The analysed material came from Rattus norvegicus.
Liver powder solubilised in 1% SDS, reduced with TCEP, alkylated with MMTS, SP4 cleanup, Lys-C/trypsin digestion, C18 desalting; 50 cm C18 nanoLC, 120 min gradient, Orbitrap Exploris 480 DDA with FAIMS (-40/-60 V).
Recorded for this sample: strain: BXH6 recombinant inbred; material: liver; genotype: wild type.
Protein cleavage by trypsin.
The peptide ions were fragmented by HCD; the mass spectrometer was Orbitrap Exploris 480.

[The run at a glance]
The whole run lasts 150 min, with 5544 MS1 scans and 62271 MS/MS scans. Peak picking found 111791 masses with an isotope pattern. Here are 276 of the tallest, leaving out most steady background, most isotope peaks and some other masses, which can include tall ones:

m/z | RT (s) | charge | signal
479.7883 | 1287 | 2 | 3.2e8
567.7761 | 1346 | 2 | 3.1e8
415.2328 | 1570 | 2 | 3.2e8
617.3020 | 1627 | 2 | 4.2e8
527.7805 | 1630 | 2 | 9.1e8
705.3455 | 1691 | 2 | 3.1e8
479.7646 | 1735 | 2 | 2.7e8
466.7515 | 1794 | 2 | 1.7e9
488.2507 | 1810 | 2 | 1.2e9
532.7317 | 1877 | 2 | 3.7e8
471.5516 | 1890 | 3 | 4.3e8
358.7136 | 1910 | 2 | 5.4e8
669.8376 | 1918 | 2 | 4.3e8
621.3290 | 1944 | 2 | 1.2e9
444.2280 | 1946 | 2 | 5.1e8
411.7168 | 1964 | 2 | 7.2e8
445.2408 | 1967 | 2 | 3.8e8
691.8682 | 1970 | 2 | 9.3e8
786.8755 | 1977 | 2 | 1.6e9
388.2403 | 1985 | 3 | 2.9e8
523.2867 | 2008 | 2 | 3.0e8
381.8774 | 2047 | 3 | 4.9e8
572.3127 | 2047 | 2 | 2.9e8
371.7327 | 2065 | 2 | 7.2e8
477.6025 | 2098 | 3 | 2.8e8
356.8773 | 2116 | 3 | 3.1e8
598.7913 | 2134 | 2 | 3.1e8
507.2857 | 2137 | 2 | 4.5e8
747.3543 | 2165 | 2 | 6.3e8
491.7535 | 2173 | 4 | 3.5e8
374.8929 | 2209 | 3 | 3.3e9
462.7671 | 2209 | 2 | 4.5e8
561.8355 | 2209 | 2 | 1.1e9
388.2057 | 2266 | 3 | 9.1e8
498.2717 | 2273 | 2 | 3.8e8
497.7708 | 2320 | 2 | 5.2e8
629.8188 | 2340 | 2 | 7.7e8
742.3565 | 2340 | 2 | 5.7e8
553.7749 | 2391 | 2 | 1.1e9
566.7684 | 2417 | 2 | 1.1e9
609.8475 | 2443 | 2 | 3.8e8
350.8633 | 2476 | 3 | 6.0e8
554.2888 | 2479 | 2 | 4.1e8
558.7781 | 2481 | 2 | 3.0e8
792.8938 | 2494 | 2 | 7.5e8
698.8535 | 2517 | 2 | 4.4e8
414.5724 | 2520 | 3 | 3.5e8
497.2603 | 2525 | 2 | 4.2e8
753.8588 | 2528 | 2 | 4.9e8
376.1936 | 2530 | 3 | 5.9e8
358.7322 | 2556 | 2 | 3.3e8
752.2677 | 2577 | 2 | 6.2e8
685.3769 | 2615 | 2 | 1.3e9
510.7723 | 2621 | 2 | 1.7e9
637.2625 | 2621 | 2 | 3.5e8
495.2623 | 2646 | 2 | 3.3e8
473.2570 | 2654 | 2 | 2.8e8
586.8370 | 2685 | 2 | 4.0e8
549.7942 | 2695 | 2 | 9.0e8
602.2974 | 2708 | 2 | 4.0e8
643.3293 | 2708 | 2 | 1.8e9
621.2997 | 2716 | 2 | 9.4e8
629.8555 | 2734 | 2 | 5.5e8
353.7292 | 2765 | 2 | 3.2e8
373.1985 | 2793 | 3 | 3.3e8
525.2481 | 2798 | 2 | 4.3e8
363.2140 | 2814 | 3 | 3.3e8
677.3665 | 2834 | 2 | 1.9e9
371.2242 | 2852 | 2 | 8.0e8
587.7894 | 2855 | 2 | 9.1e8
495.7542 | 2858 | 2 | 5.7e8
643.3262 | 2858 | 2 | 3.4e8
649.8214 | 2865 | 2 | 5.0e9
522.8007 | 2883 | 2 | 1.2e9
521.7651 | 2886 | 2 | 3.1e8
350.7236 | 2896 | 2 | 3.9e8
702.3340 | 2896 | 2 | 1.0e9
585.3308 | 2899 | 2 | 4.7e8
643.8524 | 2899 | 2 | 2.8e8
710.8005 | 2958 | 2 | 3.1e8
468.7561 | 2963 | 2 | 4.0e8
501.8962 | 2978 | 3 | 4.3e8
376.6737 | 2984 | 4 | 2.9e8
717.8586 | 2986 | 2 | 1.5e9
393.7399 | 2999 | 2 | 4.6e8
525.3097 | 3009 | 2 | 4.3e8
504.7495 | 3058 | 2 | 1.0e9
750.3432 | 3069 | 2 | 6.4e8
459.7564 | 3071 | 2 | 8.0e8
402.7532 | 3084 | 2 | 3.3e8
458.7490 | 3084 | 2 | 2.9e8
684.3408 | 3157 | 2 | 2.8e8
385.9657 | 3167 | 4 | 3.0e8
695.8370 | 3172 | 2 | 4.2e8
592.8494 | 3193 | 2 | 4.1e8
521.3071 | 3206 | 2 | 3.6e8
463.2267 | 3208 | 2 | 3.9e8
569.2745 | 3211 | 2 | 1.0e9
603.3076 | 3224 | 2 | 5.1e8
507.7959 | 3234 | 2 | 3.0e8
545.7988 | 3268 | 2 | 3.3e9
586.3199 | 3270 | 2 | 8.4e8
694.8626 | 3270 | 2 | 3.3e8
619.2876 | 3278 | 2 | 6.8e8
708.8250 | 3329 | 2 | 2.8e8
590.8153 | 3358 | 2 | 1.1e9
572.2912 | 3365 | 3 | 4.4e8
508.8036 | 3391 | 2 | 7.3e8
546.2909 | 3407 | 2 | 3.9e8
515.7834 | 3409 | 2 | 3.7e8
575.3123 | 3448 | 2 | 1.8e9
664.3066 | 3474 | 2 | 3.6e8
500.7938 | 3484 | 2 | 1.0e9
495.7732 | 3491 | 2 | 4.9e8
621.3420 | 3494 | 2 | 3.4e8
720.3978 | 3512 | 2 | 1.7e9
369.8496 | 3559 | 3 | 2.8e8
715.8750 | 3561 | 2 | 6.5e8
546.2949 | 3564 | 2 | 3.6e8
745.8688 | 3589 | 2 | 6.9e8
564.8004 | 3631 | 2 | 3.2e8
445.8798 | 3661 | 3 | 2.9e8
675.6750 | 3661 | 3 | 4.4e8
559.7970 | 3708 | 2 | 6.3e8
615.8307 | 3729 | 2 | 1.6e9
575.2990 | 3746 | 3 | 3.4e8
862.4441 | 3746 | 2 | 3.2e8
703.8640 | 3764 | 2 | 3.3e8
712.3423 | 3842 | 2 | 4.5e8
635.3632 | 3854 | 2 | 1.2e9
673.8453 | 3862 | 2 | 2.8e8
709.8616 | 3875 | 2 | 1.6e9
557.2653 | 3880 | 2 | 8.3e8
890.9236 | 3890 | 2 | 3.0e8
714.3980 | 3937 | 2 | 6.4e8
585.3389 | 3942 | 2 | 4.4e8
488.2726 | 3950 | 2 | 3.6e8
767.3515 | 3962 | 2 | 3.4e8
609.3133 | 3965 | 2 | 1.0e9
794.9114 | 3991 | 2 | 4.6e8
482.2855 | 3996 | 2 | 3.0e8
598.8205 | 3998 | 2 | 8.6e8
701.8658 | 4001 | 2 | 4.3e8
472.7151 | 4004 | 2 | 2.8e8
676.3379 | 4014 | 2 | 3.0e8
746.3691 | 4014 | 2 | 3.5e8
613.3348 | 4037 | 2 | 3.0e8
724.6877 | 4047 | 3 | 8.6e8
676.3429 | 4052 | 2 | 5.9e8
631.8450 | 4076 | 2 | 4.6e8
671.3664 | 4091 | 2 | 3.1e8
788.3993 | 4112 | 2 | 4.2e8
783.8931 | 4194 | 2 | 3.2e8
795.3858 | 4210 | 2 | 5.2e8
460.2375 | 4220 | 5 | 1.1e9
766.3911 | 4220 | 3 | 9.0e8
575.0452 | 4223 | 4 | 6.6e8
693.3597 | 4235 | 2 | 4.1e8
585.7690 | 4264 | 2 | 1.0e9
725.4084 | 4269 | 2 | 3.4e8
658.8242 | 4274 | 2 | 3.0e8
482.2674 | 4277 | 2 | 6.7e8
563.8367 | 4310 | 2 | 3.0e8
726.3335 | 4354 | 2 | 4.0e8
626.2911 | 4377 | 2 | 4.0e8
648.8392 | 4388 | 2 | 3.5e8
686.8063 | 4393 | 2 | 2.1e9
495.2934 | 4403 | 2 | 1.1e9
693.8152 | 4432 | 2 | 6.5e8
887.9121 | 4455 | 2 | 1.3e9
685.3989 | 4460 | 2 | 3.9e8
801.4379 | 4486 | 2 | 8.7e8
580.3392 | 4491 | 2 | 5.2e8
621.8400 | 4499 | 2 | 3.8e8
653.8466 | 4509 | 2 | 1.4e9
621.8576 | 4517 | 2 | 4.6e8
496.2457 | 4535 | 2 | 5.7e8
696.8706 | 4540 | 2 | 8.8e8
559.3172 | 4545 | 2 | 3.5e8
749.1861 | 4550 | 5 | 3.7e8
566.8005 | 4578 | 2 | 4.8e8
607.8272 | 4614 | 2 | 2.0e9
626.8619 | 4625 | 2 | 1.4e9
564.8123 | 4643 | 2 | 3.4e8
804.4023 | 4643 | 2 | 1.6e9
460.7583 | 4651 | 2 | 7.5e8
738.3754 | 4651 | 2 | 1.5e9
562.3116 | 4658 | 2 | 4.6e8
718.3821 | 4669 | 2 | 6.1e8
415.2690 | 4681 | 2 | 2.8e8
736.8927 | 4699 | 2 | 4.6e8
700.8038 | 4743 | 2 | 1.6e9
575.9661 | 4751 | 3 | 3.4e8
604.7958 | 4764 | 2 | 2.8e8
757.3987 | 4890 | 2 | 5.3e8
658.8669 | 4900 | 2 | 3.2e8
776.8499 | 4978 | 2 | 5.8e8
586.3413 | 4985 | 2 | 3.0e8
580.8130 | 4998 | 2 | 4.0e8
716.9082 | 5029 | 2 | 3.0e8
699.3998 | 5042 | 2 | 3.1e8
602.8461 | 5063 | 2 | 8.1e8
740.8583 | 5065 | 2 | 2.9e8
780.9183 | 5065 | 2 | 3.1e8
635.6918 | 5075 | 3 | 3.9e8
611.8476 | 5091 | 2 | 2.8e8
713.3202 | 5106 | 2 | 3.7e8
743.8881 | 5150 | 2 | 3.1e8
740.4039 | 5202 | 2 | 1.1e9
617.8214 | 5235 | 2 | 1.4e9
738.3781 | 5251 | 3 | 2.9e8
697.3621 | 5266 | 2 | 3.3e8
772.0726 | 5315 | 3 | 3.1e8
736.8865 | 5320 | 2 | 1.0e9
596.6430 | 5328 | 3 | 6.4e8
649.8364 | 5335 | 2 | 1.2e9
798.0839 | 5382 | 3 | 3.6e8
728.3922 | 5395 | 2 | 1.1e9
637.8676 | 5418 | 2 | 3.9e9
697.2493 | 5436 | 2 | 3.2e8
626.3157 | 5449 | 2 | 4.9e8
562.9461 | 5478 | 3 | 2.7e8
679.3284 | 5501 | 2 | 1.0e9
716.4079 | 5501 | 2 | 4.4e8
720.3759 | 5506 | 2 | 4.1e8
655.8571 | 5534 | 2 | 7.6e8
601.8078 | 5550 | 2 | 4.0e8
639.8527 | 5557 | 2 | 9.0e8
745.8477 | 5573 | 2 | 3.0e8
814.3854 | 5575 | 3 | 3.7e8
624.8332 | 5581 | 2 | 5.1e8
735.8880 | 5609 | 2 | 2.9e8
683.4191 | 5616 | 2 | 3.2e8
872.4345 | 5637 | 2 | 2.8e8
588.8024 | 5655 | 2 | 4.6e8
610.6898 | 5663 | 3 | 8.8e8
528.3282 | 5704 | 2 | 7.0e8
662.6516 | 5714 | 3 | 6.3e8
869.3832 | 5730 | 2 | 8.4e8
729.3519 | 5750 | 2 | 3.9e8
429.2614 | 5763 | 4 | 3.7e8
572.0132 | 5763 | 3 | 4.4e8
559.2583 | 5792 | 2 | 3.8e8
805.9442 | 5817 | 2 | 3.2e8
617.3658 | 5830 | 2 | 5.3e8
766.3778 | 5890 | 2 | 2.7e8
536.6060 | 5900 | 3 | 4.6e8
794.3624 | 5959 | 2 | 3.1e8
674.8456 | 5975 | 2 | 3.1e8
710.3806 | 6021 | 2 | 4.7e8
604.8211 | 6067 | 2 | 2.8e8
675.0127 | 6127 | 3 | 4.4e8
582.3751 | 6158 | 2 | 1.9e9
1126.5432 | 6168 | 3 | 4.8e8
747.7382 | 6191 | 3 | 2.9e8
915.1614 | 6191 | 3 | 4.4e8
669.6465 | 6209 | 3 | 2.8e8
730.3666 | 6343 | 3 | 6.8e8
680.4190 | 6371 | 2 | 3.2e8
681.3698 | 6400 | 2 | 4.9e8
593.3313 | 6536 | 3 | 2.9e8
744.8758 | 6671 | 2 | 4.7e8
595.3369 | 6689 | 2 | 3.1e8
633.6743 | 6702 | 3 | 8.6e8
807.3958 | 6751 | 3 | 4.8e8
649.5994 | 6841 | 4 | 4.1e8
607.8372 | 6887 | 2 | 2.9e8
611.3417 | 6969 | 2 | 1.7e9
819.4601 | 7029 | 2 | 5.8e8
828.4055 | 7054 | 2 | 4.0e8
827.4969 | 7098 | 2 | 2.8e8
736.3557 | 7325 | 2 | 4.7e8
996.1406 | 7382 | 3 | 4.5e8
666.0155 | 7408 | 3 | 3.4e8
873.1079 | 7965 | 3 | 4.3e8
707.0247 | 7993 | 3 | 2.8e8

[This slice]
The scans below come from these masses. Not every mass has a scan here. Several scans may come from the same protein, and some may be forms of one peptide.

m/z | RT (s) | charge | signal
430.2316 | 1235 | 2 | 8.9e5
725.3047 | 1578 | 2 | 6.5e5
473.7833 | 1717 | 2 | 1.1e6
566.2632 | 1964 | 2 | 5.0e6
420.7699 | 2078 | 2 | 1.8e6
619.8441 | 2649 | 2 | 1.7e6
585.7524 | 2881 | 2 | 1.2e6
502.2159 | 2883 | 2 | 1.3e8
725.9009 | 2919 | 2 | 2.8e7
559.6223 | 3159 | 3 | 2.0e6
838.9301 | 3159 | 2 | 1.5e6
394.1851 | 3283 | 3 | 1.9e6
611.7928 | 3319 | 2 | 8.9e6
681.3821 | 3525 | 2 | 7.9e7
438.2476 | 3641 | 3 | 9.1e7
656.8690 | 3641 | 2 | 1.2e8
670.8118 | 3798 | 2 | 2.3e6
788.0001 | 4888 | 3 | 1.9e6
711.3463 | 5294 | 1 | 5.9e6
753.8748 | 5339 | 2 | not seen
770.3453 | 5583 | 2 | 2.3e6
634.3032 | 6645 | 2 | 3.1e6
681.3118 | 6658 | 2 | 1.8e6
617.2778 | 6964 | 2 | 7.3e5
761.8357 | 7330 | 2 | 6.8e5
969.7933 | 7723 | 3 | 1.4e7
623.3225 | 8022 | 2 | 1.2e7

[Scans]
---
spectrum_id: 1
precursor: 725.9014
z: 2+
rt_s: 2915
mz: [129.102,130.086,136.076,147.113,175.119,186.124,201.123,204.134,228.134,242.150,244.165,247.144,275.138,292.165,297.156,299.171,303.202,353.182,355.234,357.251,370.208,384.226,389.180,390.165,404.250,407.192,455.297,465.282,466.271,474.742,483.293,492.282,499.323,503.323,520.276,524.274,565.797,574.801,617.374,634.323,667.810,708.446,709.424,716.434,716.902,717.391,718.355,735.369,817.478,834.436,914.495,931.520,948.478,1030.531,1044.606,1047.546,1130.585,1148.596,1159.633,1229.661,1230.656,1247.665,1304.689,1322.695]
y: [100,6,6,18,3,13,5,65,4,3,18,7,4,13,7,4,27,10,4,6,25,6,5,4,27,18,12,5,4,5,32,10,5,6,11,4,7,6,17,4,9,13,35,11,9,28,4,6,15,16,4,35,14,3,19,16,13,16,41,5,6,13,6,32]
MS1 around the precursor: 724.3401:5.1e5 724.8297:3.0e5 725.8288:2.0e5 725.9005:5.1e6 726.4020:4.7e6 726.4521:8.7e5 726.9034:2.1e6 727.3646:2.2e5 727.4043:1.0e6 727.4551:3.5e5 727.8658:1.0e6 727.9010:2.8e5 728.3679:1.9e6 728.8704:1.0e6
Candidate: KYDINTVNVTVGK
Reliability: 0.99
Fragment matches:
129.102 y1-H2O
204.134 y2
1159.633 y11
931.520 y9
1322.695 y12
717.391 precursor-NH3(2+)
303.202 y3
404.250 y4
1044.606 y10
407.192 b3
147.113 y1
1148.596 b10
1047.546 b9
834.436 b7
817.478 y8
948.478 b8
1247.665 b11
292.165 b2
186.124 y2-H2O
1130.585 b10-H2O
716.434 y7
520.276 b4
492.282 a4
565.797 b10-H2O(2+)
574.801 b10(2+)
503.323 y5
130.086 y1-NH3
735.369 b6
1304.689 b12
1230.656 b11-H2O iso1
136.076 Y immonium
1229.661 b11-H2O
389.180 b3-H2O
474.742 b8(2+)
201.123 internal-TV
275.138 b2-NH3
390.165 b3-NH3
228.134 internal-IN
524.274 b9(2+)
634.323 b5
914.495 y9-NH3

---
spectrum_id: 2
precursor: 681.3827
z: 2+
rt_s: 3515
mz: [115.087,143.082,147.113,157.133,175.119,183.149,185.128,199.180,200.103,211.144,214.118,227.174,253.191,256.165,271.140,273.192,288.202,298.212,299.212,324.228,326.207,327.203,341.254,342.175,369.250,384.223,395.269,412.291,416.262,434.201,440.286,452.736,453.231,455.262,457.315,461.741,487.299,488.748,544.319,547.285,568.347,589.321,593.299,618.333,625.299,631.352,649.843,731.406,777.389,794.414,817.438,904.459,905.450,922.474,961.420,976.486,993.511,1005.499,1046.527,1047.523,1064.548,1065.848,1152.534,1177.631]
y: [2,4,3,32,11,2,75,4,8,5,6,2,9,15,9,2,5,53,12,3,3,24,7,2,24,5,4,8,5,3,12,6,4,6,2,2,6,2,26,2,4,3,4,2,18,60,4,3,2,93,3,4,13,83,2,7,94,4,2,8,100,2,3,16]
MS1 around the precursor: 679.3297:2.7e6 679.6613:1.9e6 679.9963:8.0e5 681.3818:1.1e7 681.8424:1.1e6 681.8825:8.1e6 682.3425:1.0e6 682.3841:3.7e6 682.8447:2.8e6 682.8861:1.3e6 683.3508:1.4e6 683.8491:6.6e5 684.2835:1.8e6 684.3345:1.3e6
Candidate: ALIAAQYSGAQIR
Reliability: 0.99
Fragment matches:
1064.548 y10
993.511 y9
794.414 y7
922.474 y8
185.128 b2
631.352 y6
298.212 b3
157.133 a2
544.319 y5
369.250 b4
1177.631 y11
256.165 internal-IAA
905.450 y8-NH3
440.286 b5
175.119 y1
271.140 internal-AAQ
1047.523 y10-NH3
200.103 internal-AQ
412.291 a5
976.486 y9-NH3
341.254 a4
487.299 y4
452.736 y8-H2O(2+)
416.262 y3
384.223 internal-IAAQ
288.202 y2
568.347 b6
453.231 y8-NH3(2+)
904.459 y8-H2O
143.082 internal-AA
199.180 internal-LI-CO
434.201 internal-AAQY
589.321 y11(2+)
731.406 b7
227.174 internal-LI
115.087 internal-AA-CO
488.748 y9-NH3(2+)
461.741 y8(2+)
777.389 y7-NH3

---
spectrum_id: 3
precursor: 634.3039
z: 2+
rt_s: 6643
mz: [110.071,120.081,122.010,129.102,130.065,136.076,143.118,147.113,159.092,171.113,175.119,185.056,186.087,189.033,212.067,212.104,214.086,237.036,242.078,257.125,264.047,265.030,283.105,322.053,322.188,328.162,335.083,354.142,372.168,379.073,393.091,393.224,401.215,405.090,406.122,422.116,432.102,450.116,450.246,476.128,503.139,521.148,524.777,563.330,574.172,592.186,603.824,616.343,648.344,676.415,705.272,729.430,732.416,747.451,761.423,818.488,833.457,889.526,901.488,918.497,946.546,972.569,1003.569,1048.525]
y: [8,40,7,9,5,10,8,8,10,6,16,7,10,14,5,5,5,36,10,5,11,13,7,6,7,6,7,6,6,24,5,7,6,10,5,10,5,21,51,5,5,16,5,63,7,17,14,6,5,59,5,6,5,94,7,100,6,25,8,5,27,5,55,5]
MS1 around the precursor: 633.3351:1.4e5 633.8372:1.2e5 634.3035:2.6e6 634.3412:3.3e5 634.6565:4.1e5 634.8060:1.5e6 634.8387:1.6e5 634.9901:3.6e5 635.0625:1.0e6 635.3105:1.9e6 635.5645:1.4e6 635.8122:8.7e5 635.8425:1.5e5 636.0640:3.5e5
Candidate: DC(+45.99)GGAAAILGAFR
Reliability: 0.99
Fragment matches:
818.488 y8
747.451 y7
563.330 y5
676.415 y6
1003.569 y11
450.246 y4
120.081 F immonium
237.036 a2
946.546 y10
889.526 y9
379.073 b4
450.116 b5
592.186 b7
175.119 y1
521.148 b6
265.030 b2
264.047 internal-C(+45.99)GG
422.116 a5
186.087 internal-GGA
143.118 internal-LG-CO
393.224 y3
335.083 internal-C(+45.99)GGA
574.172 b7-H2O
322.188 y2
322.053 b3
171.113 internal-LG
503.139 b6-H2O
257.125 internal-GGAA
705.272 b8
432.102 b5-H2O

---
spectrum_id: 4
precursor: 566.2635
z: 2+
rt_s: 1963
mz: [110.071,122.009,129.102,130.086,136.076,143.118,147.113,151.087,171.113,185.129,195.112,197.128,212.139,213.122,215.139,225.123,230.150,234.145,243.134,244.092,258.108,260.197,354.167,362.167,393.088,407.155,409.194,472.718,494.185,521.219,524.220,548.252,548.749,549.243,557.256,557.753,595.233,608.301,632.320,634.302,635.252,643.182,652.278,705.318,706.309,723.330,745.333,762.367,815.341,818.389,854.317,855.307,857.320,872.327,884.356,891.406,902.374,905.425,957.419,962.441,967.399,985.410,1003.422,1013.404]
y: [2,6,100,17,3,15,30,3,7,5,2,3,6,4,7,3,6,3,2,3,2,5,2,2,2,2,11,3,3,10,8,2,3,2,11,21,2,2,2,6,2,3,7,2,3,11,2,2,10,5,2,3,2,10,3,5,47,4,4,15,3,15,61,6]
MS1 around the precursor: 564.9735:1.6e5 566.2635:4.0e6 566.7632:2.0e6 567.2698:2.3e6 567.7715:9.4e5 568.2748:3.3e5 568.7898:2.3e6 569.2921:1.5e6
Candidate: KTSYQDC(+45.99)IK
Reliability: 0.99
Fragment matches:
129.102 y1-H2O
1003.422 y8
902.374 y7
147.113 y1
557.753 precursor-NH3(2+)
130.086 y1-NH3
985.410 b8
409.194 y3
557.256 precursor-H2O(2+)
723.330 b6
872.327 b7
815.341 y6
524.220 y4
652.278 y5
212.139 b2-H2O
230.150 b2
260.197 y2
213.122 b2-NH3
957.419 a8
136.076 Y immonium
706.309 b6-NH3
494.185 internal-SYQD
967.399 b8-H2O
855.307 b7-NH3
884.356 y7-H2O
244.092 internal-QD
635.252 y5-NH3
854.317 b7-H2O
362.167 b6(2+)
407.155 internal-YQD
393.088 internal-QDC(+45.99)
705.318 b6-H2O
608.301 b5

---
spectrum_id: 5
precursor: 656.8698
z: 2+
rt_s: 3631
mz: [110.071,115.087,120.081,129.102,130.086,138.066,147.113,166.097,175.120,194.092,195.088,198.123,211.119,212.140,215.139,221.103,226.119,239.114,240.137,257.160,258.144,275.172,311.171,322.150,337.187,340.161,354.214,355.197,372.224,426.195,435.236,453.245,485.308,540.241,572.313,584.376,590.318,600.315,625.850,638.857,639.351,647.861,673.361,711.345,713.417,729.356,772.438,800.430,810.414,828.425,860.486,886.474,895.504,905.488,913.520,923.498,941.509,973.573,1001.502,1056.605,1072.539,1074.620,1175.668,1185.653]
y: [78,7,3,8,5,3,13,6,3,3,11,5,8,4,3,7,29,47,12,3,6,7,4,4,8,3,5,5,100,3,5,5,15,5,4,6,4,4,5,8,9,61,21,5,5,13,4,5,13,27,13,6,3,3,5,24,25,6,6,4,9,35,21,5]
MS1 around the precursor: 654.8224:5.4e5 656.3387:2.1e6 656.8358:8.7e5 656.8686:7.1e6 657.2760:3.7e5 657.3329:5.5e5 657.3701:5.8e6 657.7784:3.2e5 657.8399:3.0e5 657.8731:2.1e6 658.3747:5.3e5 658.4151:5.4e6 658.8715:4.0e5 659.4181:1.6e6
Candidate: HTTIFEVLPQK
Reliability: 0.99
Fragment matches:
372.224 y3
110.071 H immonium
647.861 precursor-H2O(2+)
239.114 b2
1074.620 y9
226.119 internal-PQ
828.425 b7
941.509 b8
923.498 b8-H2O
1175.668 y10
485.308 y4
729.356 b6
860.486 y7
147.113 y1
810.414 b7-H2O
129.102 y1-H2O
211.119 a2
275.172 y2
221.103 b2-H2O
973.573 y8
258.144 y2-NH3
584.376 y5
913.520 a8
130.086 y1-NH3
198.123 internal-PQ-CO
711.345 b6-H2O
453.245 b4
435.236 b4-H2O
355.197 y3-NH3
354.214 y3-H2O
800.430 a7
713.417 y6
600.315 b5
322.150 b3-H2O
1056.605 y9-H2O
340.161 b3
257.160 y2-H2O
215.139 internal-TI
120.081 F immonium

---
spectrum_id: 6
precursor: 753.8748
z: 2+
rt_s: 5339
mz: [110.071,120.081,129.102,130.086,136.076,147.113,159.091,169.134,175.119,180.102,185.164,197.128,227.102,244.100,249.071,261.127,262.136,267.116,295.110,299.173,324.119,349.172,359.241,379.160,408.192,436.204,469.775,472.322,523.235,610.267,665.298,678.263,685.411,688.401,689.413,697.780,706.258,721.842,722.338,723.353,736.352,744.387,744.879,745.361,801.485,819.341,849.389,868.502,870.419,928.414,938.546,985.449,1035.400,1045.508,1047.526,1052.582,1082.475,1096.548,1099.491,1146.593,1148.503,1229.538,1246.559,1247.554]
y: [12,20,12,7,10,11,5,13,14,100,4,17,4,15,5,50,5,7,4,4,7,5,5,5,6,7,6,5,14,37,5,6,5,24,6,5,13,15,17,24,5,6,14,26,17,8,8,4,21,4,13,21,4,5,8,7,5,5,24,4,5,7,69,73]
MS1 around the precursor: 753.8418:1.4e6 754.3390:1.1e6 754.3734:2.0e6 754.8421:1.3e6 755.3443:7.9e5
Candidate: (-17.03)-QPDMNHLSELALR
Reliability: 0.99
Fragment matches:
610.267 b11(2+)
745.361 precursor-NH3(2+)
688.401 y6
801.485 y7
175.119 y1
744.879 precursor-H2O(2+)
706.258 b6
938.546 y8
110.071 H immonium
819.341 b7
1052.582 y9
324.119 b3
469.775 y8(2+)
678.263 a6
359.241 y3
472.322 y4
1148.503 b10
1035.400 b9

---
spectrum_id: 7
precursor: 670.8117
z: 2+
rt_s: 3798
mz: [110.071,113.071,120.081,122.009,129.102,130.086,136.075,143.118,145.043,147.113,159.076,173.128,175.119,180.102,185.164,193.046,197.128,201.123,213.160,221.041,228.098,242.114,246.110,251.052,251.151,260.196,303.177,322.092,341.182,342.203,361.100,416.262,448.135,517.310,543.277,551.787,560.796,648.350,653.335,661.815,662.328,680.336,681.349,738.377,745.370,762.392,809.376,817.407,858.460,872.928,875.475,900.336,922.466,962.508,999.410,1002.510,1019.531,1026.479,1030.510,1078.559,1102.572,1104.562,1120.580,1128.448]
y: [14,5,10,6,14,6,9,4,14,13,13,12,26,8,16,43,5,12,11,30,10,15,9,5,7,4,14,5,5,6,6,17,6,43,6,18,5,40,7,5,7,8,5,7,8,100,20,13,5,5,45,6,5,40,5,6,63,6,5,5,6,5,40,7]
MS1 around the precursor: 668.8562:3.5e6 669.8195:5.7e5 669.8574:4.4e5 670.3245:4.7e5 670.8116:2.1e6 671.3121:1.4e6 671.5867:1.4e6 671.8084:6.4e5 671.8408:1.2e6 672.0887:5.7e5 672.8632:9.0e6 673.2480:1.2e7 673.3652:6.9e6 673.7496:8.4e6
Candidate: AC(+45.99)TGSLNMTLQR
Reliability: 0.99
Fragment matches:
762.392 y6
1019.531 y9
875.475 y7
193.046 a2
517.310 y4
1120.580 y10
648.350 y5
962.508 y8
221.041 b2
175.119 y1
551.787 y10-H2O(2+)
416.262 y3
303.177 y2
159.076 internal-TG
201.123 internal-SL
173.128 internal-SL-CO
228.098 internal-TGS-H2O
246.110 internal-TGS
745.370 y6-NH3
361.100 b4-H2O
1002.510 y9-NH3
448.135 b5-H2O
1102.572 y10-H2O
560.796 y10(2+)
322.092 b3
251.052 internal-C(+45.99)T

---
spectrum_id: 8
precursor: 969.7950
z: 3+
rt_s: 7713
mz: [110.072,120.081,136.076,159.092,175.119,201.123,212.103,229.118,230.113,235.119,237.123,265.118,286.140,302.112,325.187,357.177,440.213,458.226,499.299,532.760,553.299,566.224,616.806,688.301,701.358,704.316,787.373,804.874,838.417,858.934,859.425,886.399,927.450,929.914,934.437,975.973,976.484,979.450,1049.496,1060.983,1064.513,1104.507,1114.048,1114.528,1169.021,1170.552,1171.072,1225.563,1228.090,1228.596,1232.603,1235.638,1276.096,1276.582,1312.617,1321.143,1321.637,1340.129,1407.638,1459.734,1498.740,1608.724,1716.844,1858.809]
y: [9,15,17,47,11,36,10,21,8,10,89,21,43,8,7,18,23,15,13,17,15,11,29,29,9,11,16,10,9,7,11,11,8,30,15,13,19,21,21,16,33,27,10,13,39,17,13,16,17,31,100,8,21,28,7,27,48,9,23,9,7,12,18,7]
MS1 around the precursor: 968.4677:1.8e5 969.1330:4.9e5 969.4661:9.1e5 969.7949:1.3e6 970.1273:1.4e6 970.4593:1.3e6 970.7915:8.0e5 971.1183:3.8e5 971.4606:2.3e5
Candidate: DLGATIESYVSYC(+45.99)GGLPAPEHSDNPLR
Reliability: 0.90
Fragment matches:
1232.603 y11
286.140 b3
1169.021 y21(2+)
201.123 a2
1064.513 y9
929.914 y17(2+)
616.806 y11(2+)
1104.507 y20(2+)
440.213 b5-H2O
979.450 y18(2+)
229.118 b2
357.177 b4
532.760 y9(2+)
136.076 Y immonium
1225.563 y22(2+)
1060.983 y19(2+)
458.226 b5
553.299 b6-H2O
499.299 y4
1608.724 y15
175.119 y1
886.399 y16(2+)
566.224 internal-PEHSD
804.874 y15(2+)
212.103 internal-NP
1459.734 y14
838.417 y7
110.072 H immonium
701.358 y6
230.113 internal-GAT
325.187 internal-NPL
1858.809 y17

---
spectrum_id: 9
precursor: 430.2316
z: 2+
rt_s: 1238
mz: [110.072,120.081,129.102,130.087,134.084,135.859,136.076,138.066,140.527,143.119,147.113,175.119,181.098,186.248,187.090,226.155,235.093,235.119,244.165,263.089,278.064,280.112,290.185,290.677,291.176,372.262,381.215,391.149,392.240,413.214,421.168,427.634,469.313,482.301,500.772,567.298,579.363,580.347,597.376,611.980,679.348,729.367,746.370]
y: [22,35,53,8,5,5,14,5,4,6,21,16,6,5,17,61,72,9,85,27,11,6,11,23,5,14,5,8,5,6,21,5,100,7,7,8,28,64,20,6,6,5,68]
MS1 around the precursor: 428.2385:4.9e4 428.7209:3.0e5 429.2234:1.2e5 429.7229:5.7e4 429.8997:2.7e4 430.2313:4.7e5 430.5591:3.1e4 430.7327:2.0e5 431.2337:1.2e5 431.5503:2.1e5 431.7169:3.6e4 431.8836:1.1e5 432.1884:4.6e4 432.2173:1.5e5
Candidate: LC(+45.99)QPKPK
Reliability: 0.99
Fragment matches:
469.313 y4
244.165 y2
235.093 a2
746.370 y6
580.347 y5-NH3
226.155 y2-H2O
129.102 y1-H2O
263.089 b2
290.677 y5-NH3(2+)
147.113 y1
597.376 y5
372.262 y3
278.064 internal-C(+45.99)Q
130.087 y1-NH3
391.149 b3

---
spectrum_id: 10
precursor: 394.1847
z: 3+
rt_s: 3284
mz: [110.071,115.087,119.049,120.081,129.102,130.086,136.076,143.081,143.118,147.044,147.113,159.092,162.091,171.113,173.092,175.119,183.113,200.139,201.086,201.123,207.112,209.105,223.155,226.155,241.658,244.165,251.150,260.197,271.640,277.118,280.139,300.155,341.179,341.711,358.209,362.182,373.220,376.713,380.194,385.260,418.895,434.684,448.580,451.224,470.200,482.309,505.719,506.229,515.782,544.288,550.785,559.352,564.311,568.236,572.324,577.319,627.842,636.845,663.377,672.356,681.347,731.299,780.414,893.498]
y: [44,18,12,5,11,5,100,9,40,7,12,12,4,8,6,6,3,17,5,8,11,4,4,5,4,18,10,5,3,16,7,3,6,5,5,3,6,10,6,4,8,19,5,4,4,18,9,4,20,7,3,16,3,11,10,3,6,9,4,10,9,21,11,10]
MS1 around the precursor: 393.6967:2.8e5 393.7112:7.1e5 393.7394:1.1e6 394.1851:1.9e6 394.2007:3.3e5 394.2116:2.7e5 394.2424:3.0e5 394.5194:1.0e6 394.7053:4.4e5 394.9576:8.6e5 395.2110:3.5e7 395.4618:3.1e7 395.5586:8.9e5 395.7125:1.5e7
Candidate: GLAAHYC(+45.99)FPR
Reliability: 0.99
Fragment matches:
136.076 Y immonium
110.071 H immonium
143.118 a2
731.299 y5
434.684 y6(2+)
568.236 y4
505.719 y8(2+)
171.113 b2
280.139 internal-AAH
175.119 y1
120.081 F immonium
470.200 y7(2+)

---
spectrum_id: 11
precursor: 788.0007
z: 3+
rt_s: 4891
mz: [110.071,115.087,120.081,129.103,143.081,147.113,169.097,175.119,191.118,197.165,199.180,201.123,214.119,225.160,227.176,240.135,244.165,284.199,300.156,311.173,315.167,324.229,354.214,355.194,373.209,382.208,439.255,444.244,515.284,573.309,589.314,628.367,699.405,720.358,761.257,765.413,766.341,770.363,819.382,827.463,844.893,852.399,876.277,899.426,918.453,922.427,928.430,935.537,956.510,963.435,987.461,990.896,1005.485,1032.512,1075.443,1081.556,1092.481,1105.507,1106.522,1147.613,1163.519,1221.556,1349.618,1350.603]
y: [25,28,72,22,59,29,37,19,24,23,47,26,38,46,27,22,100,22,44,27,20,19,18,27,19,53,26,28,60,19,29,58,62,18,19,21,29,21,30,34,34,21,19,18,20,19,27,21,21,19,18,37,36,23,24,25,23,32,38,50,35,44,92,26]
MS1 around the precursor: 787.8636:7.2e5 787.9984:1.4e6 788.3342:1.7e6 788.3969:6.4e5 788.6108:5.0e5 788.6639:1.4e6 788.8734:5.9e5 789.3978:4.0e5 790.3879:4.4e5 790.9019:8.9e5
Candidate: AAAPAPEEEM(+15.99)DEC(+45.99)EQALAAEPK
Reliability: 0.99
Fragment matches:
244.165 y2
699.405 y7
515.284 y5
143.081 b2
628.367 y6
382.208 b5
214.119 b3
990.896 y17(2+)
827.463 y8
1105.507 y10
147.113 y1
115.087 a2
444.244 y4
311.173 b4
355.194 y3-H2O
129.103 y1-H2O
240.135 internal-AAP
956.510 y9
373.209 y3
354.214 a5

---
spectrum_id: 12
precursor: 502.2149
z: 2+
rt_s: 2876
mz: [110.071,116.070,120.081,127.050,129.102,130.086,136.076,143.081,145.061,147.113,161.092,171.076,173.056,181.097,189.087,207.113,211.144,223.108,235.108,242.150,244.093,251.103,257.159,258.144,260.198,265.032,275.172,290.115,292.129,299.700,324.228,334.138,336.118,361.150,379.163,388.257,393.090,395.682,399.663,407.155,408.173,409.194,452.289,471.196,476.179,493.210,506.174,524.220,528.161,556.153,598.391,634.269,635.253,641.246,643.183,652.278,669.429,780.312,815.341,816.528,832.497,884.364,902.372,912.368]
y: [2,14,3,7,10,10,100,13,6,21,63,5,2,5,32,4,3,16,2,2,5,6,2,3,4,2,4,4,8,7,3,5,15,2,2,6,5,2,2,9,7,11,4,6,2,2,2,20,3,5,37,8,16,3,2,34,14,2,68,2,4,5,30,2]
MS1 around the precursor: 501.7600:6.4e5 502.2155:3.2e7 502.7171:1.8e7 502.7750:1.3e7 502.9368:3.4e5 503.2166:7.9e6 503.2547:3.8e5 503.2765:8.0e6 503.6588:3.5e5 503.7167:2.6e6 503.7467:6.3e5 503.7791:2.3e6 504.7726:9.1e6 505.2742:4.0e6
Against scan 4, the neutral mass is about 128.10 Da lighter. The peaks in common include that scan's y1, y2, y3, y4, y5, y6 and y7.
Candidate: TSYQDC(+45.99)IK
Reliability: 0.99
Fragment matches:
136.076 Y immonium
815.341 y6
161.092 a2
652.278 y5
189.087 b2
902.372 y7
147.113 y1
524.220 y4
635.253 y5-NH3
223.108 internal-SY-CO
409.194 y3
130.086 y1-NH3
129.102 y1-H2O
407.155 internal-YQD
292.129 internal-YQ
634.269 y5-H2O
408.173 y6(2+)
251.103 internal-SY
884.364 y7-H2O
171.076 b2-H2O
334.138 b3-H2O
556.153 internal-YQDC(+45.99)
393.090 internal-QDC(+45.99)
244.093 internal-QD
260.198 y2
379.163 internal-SYQ
506.174 internal-QDC(+45.99)I
493.210 precursor-H2O(2+)
361.150 internal-SYQ-H2O
265.032 internal-DC(+45.99)
399.663 y6-NH3(2+)

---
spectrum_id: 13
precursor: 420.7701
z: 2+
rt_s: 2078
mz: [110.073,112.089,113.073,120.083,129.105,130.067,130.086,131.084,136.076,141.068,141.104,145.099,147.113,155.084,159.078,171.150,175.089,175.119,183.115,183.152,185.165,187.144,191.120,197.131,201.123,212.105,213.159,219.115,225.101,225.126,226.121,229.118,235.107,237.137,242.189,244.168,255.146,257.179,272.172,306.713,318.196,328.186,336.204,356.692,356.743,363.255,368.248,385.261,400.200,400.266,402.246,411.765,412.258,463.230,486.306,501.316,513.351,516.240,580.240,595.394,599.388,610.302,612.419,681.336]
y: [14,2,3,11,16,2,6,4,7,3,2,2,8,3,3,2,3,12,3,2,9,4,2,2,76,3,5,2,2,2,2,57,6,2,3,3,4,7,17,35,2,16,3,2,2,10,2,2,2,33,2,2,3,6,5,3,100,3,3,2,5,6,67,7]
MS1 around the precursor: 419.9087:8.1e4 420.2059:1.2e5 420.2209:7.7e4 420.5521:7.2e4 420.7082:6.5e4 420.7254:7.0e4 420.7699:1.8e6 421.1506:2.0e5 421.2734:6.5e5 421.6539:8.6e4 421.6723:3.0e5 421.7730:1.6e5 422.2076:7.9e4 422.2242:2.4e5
Candidate: DLVLKPR
Reliability: 0.99
Fragment matches:
513.351 y4
201.123 a2
612.419 y5
229.118 b2
306.713 y5(2+)
400.266 y3
272.172 y2
328.186 b3
175.119 y1
363.255 y6(2+)
185.165 internal-LV-CO
257.179 y4(2+)
213.159 internal-LV
255.146 y2-NH3
412.258 precursor-NH3(2+)
411.765 precursor-H2O(2+)
595.394 y5-NH3

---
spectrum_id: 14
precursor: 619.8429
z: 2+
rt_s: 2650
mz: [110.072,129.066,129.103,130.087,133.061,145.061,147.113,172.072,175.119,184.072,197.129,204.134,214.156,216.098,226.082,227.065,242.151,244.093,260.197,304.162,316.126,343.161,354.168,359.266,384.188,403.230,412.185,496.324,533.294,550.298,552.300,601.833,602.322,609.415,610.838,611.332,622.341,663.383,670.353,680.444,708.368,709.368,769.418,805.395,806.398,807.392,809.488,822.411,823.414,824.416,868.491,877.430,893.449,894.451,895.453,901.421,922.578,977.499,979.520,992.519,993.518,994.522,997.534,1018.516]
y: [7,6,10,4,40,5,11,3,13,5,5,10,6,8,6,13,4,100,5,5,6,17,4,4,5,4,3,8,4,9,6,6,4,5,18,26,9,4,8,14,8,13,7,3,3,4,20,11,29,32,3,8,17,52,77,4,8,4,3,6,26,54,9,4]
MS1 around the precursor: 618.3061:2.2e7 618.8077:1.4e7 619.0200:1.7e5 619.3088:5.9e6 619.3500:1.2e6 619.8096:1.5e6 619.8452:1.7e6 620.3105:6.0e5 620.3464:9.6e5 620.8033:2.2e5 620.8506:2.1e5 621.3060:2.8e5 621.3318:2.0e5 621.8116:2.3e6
Candidate: QLEVVHTLDGK
Reliability: 0.99
Fragment matches:
611.332 precursor-NH3(2+)
610.838 precursor-H2O(2+)
147.113 y1
204.134 y2
129.103 y1-H2O
997.534 y9
670.353 y6
110.072 H immonium
769.418 y7
552.300 b5-NH3
214.156 a2
130.087 y1-NH3
242.151 b2
1018.516 b9-NH3
354.168 b3-NH3
533.294 y5
868.491 y8
979.520 y9-H2O
Probably mixed in: DQVANSAFVER (2+, m/z 618.30): y1 175.119, b2 244.093, y2 304.162, b3 343.161, y3 403.230, y4 550.298, y6 708.368, y7 822.411, y8 893.449, y9 992.519

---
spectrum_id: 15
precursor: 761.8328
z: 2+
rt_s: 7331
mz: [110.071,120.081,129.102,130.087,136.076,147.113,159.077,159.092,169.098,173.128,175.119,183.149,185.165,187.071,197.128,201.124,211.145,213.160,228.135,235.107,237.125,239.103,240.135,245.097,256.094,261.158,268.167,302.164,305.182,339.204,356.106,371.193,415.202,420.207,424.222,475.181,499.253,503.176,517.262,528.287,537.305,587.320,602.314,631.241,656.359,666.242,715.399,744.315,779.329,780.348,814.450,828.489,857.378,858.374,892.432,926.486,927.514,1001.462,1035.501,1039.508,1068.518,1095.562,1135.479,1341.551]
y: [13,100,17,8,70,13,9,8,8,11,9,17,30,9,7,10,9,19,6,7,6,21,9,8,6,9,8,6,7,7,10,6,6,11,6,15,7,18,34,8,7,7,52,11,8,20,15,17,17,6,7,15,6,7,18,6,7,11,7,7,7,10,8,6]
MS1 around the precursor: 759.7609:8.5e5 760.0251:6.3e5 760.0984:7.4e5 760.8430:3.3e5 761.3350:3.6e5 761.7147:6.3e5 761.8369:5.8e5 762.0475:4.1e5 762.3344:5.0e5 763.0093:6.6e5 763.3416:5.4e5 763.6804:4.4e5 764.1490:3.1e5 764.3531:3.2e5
Candidate: (-17.03)-QEDFQLLC(+45.99)PDGTK
Reliability: 0.99
Fragment matches:
120.081 F immonium
517.262 y5
503.176 b4
892.432 y8
129.102 y1-H2O
744.315 b6
779.329 y7
475.181 a4
147.113 y1
420.207 y4
631.241 b5
356.106 b3
130.087 y1-NH3
499.253 y5-H2O
305.182 y3

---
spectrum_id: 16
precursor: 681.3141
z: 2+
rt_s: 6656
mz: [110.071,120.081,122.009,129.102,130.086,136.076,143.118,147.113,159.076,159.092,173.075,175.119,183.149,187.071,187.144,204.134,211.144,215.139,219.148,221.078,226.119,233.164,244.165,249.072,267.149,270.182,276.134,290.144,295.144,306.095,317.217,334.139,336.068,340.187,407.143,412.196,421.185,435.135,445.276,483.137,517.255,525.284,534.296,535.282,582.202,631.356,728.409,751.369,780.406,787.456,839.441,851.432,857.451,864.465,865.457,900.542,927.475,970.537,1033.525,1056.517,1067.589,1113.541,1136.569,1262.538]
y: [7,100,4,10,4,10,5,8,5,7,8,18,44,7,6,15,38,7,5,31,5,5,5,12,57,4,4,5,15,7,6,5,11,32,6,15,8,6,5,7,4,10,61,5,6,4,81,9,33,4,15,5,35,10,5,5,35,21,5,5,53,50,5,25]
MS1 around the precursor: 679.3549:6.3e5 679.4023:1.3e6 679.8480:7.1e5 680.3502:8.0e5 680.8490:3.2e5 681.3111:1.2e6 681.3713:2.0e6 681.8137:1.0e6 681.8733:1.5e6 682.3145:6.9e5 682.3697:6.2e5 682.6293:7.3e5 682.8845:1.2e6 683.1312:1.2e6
Candidate: VC(+45.99)GEFVFLMDR
Reliability: 0.90
Fragment matches:
120.081 F immonium
1113.541 y9
927.475 y7
780.406 y6
221.078 a2
1262.538 y10
175.119 y1
249.072 b2
336.068 internal-C(+45.99)GE
421.185 y3
483.137 internal-C(+45.99)GEF
306.095 b3
435.135 b4
407.143 a4
582.202 b5
334.139 internal-GEF
1056.517 y8
290.144 y2
Probably mixed in: FFPLEPWQIGK (2+, m/z 681.37): y1 147.113, y2 204.134, b2 295.144, y3 317.217, y4 445.276, y5 631.356, y6 728.409, y7 857.451, y8 970.537, y9 1067.589

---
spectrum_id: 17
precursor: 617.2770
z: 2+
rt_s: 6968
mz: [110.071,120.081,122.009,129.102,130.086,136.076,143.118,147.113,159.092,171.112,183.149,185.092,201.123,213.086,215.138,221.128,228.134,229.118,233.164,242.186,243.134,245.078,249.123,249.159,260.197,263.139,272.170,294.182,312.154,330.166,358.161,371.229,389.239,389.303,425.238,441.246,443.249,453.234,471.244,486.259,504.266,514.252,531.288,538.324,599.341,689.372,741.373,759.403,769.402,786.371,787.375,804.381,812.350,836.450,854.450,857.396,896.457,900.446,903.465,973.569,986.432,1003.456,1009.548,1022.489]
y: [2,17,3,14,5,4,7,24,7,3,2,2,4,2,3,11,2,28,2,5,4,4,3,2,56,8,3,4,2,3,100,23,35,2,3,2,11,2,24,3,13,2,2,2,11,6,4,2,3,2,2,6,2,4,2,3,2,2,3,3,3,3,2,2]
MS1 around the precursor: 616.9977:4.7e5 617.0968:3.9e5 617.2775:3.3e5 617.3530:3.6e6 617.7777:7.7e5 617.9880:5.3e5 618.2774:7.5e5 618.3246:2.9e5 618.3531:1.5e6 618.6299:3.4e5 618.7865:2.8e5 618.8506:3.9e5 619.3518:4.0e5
Candidate: ETC(+45.99)LNWFFK
Reliability: 0.90
Fragment matches:
147.113 y1
120.081 F immonium
129.102 y1-H2O
159.092 W immonium
130.086 y1-NH3
741.373 y5
294.182 y2
986.432 y7-NH3
1003.456 y7
213.086 b2-H2O
854.450 y6
441.246 y3

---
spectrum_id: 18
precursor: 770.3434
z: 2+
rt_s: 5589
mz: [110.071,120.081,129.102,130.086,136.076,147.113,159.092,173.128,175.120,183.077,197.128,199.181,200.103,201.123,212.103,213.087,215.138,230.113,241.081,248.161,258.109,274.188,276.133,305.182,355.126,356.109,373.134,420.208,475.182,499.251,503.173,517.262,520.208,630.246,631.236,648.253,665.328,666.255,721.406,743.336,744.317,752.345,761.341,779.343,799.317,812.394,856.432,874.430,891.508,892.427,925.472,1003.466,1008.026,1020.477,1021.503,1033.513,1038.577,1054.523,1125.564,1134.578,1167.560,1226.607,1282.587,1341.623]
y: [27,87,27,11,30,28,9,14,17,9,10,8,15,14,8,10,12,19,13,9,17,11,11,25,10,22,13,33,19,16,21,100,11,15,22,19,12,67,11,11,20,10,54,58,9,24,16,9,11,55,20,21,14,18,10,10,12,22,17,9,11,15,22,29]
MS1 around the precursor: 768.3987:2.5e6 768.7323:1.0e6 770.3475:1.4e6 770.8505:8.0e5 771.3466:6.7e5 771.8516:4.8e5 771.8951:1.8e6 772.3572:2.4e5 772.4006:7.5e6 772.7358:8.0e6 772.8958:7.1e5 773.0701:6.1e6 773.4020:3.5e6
Against scan 15, this peptide measures about 17.02 Da heavier. The peaks in common include that scan's y1, y3, y4, y5, y7 and y8. Moved by the same mass: scan 15's b3 to 373.134, b4 to 520.208, b5 to 648.253, b6 to 761.341.
Candidate: QEDFQLLC(+45.99)PDGTK
Reliability: 0.99
Fragment matches:
517.262 y5
120.081 F immonium
666.255 y6
779.343 y7
892.427 y8
761.341 b6
420.208 y4
147.113 y1
129.102 y1-H2O
305.182 y3
356.109 b3-NH3
631.236 b5-NH3
1282.587 y11
503.173 b4-NH3
1003.466 y9-NH3
744.317 b6-NH3
230.113 a2
648.253 b5
1020.477 y9
258.109 b2
499.251 y5-H2O
856.432 b7-H2O
630.246 b5-H2O
373.134 b3
241.081 b2-NH3
520.208 b4
130.086 y1-NH3
743.336 b6-H2O
1167.560 y10
276.133 internal-FQ
355.126 b3-H2O
213.087 internal-PD
248.161 y2
874.430 b7

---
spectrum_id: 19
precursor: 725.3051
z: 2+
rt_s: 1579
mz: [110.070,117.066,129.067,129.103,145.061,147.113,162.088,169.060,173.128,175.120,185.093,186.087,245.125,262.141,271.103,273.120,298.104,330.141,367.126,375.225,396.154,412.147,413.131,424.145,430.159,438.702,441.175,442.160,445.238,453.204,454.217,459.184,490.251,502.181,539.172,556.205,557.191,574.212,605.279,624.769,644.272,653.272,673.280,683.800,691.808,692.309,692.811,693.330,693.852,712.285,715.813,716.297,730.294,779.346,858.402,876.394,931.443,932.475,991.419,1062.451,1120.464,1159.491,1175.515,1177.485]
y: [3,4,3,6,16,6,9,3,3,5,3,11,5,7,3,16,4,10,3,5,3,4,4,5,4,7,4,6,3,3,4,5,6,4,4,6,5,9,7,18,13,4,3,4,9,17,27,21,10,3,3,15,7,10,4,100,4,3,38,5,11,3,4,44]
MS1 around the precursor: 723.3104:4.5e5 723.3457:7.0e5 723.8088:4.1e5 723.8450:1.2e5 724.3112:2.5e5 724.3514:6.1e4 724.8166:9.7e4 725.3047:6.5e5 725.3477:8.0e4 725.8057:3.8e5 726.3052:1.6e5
Candidate: SGQGEDPSSDDLDK
Reliability: 0.99
Fragment matches:
876.394 y8
1177.485 y11
991.419 y9
692.309 y6
273.120 b3
145.061 b2
716.297 precursor-H2O(2+)
644.272 y12-H2O(2+)
1120.464 y10
186.087 internal-GQ
330.141 b4
779.346 y7
574.212 b6
438.702 y8(2+)
262.141 y2
605.279 y5
147.113 y1
129.103 y1-H2O
556.205 b6-H2O
490.251 y4
442.160 b5-NH3
245.125 a3
459.184 b5
375.225 y3
117.066 a2
430.159 internal-QGED
502.181 internal-PSSDD
441.175 b5-H2O
653.272 y12(2+)
673.280 y13-NH3(2+)
185.093 internal-PS

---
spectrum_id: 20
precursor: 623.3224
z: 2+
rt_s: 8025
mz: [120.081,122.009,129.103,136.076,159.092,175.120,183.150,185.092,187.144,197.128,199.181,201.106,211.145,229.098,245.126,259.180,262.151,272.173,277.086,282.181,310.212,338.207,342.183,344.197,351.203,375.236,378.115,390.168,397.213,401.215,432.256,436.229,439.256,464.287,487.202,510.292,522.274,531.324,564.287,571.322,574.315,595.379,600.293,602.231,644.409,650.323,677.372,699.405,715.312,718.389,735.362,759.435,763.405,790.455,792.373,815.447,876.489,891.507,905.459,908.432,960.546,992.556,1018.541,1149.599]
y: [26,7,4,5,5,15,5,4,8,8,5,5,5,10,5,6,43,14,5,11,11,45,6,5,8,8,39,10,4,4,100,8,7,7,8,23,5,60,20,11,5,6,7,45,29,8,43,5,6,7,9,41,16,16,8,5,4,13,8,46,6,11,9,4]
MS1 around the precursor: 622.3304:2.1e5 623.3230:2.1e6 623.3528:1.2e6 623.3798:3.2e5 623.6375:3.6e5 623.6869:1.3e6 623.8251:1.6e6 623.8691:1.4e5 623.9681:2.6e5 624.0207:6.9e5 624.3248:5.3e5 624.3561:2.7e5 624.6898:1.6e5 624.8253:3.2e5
Candidate: (-17.03)-QLLC(+45.99)DLVGISR
Reliability: 0.99
Fragment matches:
432.256 y4
531.324 y5
908.432 y8
602.231 b5
338.207 b3
262.151 y2
759.435 y7
378.115 internal-LC(+45.99)D
644.409 y6
175.120 y1
310.212 a3
487.202 b4
197.128 a2
375.236 y3
715.312 b6
245.126 y2-NH3

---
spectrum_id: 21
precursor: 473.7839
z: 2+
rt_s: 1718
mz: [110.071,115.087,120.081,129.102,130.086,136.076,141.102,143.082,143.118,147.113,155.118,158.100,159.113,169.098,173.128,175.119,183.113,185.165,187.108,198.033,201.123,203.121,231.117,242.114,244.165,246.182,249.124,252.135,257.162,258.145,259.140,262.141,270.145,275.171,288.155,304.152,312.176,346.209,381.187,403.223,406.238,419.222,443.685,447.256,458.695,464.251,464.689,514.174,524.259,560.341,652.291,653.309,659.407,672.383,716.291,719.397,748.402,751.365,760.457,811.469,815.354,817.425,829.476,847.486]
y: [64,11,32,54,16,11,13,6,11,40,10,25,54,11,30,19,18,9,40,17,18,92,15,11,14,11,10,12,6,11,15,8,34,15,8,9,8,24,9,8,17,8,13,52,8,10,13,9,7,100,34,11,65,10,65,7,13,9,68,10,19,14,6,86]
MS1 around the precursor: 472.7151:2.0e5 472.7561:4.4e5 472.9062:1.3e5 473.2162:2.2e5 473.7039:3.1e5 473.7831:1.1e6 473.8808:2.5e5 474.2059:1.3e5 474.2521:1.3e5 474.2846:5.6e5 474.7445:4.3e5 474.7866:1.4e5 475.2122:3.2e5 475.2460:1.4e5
Candidate: VSTVLTAQK
Reliability: 0.99
Fragment matches:
560.341 y5
847.486 y8
760.457 y7
659.407 y6
159.113 a2
129.102 y1-H2O
447.256 y4
187.108 b2
147.113 y1
270.145 b3-H2O
173.128 internal-TV-CO
346.209 y3
183.113 internal-TV-H2O
201.123 internal-TV
130.086 y1-NH3
275.171 y2
169.098 b2-H2O
258.145 y2-NH3
288.155 b3
257.162 y2-H2O
829.476 y8-H2O

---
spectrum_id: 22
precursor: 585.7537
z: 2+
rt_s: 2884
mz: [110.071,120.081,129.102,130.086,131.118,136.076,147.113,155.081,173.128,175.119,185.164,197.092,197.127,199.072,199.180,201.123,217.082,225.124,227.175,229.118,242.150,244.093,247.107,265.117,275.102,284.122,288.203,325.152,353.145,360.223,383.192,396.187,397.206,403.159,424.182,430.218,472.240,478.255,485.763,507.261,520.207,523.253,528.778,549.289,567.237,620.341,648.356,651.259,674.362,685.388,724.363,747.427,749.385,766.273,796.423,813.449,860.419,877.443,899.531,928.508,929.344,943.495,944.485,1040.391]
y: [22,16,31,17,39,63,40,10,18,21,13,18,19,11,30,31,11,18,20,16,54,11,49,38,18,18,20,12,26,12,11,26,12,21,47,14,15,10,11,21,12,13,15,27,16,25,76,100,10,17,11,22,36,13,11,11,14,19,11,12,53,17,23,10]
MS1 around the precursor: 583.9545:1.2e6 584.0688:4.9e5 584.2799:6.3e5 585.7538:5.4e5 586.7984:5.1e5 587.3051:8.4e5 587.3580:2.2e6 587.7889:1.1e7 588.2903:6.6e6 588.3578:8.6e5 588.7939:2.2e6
Candidate: LQYDPTC(+45.99)ER
Reliability: 0.75
Fragment matches:
651.259 y5
136.076 Y immonium
242.150 b2
929.344 y7
175.119 y1
225.124 b2-NH3
520.207 y8-H2O(2+)
1040.391 y8-NH3

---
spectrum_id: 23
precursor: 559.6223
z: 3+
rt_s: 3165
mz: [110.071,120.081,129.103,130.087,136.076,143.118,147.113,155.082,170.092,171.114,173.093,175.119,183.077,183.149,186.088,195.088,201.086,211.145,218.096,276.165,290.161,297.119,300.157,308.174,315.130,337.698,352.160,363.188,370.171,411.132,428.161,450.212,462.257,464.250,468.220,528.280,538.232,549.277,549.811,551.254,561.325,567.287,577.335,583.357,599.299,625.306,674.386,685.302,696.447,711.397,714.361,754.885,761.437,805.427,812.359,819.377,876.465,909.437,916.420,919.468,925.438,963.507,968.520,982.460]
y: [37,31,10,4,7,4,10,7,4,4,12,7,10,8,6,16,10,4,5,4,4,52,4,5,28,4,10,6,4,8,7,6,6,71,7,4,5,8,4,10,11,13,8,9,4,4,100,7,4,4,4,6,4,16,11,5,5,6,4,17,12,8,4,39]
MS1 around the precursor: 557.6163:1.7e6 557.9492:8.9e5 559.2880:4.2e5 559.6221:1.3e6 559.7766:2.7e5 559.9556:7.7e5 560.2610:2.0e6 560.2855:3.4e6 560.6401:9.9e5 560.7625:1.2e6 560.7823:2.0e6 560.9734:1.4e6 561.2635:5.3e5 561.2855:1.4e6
Candidate: HASATVFSDTVVVSEK
Reliability: 0.99
Fragment matches:
110.071 H immonium
120.081 F immonium
567.287 b6
173.093 y3-H2O(2+)
561.325 y5
147.113 y1
129.103 y1-H2O
549.277 b6-H2O
963.507 y9
468.220 b5
363.188 y3
450.212 b5-H2O
462.257 y4
876.465 y8
761.437 y7
599.299 b12-H2O(2+)
714.361 b7
130.087 y1-NH3
916.420 b9
Probably mixed in: HGINC(+45.99)FINR (2+, m/z 560.26): y1 175.119, b2 195.088, b3 308.174, y6 812.359, y7 925.438, y8 982.460

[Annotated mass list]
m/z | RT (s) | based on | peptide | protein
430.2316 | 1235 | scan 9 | LC(+45.99)QPKPK | Rpl29
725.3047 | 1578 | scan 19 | SGQGEDPSSDDLDK | Ufl1
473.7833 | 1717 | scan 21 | VSTVLTAQK | Tf
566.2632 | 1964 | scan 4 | KTSYQDC(+45.99)IK | Tf
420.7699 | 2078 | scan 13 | DLVLKPR | Ufl1
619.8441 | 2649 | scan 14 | QLEVVHTLDGK | Ufl1
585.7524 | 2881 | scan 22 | LQYDPTC(+45.99)ER (uncertain) | C8a, if the peptide is right
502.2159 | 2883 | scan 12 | TSYQDC(+45.99)IK | Tf
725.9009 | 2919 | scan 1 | KYDINTVNVTVGK | Aass
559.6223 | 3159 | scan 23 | HASATVFSDTVVVSEK | Ufl1
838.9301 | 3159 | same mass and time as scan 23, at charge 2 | HASATVFSDTVVVSEK | Ufl1
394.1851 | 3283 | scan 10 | GLAAHYC(+45.99)FPR | Ap3b1
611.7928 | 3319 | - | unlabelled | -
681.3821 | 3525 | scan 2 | ALIAAQYSGAQIR | Eef1g
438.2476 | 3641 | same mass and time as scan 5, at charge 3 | HTTIFEVLPQK | Tf
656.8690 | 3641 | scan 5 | HTTIFEVLPQK | Tf
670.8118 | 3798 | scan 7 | AC(+45.99)TGSLNMTLQR | Pdlim5
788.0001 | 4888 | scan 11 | AAAPAPEEEM(+15.99)DEC(+45.99)EQALAAEPK | Eef1g
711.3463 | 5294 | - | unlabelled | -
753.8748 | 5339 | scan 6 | (-17.03)-QPDMNHLSELALR | Vps35l
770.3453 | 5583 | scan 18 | QEDFQLLC(+45.99)PDGTK | Tf
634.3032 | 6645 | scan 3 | DC(+45.99)GGAAAILGAFR | Npepl1
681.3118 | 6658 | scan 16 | VC(+45.99)GEFVFLMDR | Vwa5a
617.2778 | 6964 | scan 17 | ETC(+45.99)LNWFFK | Vps35l
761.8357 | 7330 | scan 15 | (-17.03)-QEDFQLLC(+45.99)PDGTK | Tf
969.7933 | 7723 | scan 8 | DLGATIESYVSYC(+45.99)GGLPAPEHSDNPLR | Aass
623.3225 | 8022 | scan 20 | (-17.03)-QLLC(+45.99)DLVGISR | Aass

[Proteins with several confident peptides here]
- Scans 1, 8 and 20: 3 peptides of Alpha-aminoadipic semialdehyde synthase, mitochondrial (Aass, A2VCW9). These scans cover residues 523-535, 621-647 and 762-772 of its 926 residues.
- Scans 2 and 11: 2 peptides of Elongation factor 1-gamma (Eef1g, Q68FR6). These scans cover residues 18-30 and 254-275 of its 437 residues.
- Scans 4, 5, 12, 15, 18 and 21: 5 peptides of Serotransferrin (Tf, P12346). These scans cover residues 61-69, 226-236, 575-587 and 616-624 of its 698 residues.
- Scans 6 and 17: 2 peptides of VPS35 endosomal protein-sorting factor-like (Vps35l, Q5XI83). These scans cover residues 275-283 and 917-929 of its 936 residues.
- Scans 13, 14, 19 and 23: 4 peptides of E3 UFM1-protein ligase 1 (Ufl1, B2GV24). These scans cover residues 44-54, 352-367, 745-758 and 780-786 of its 793 residues.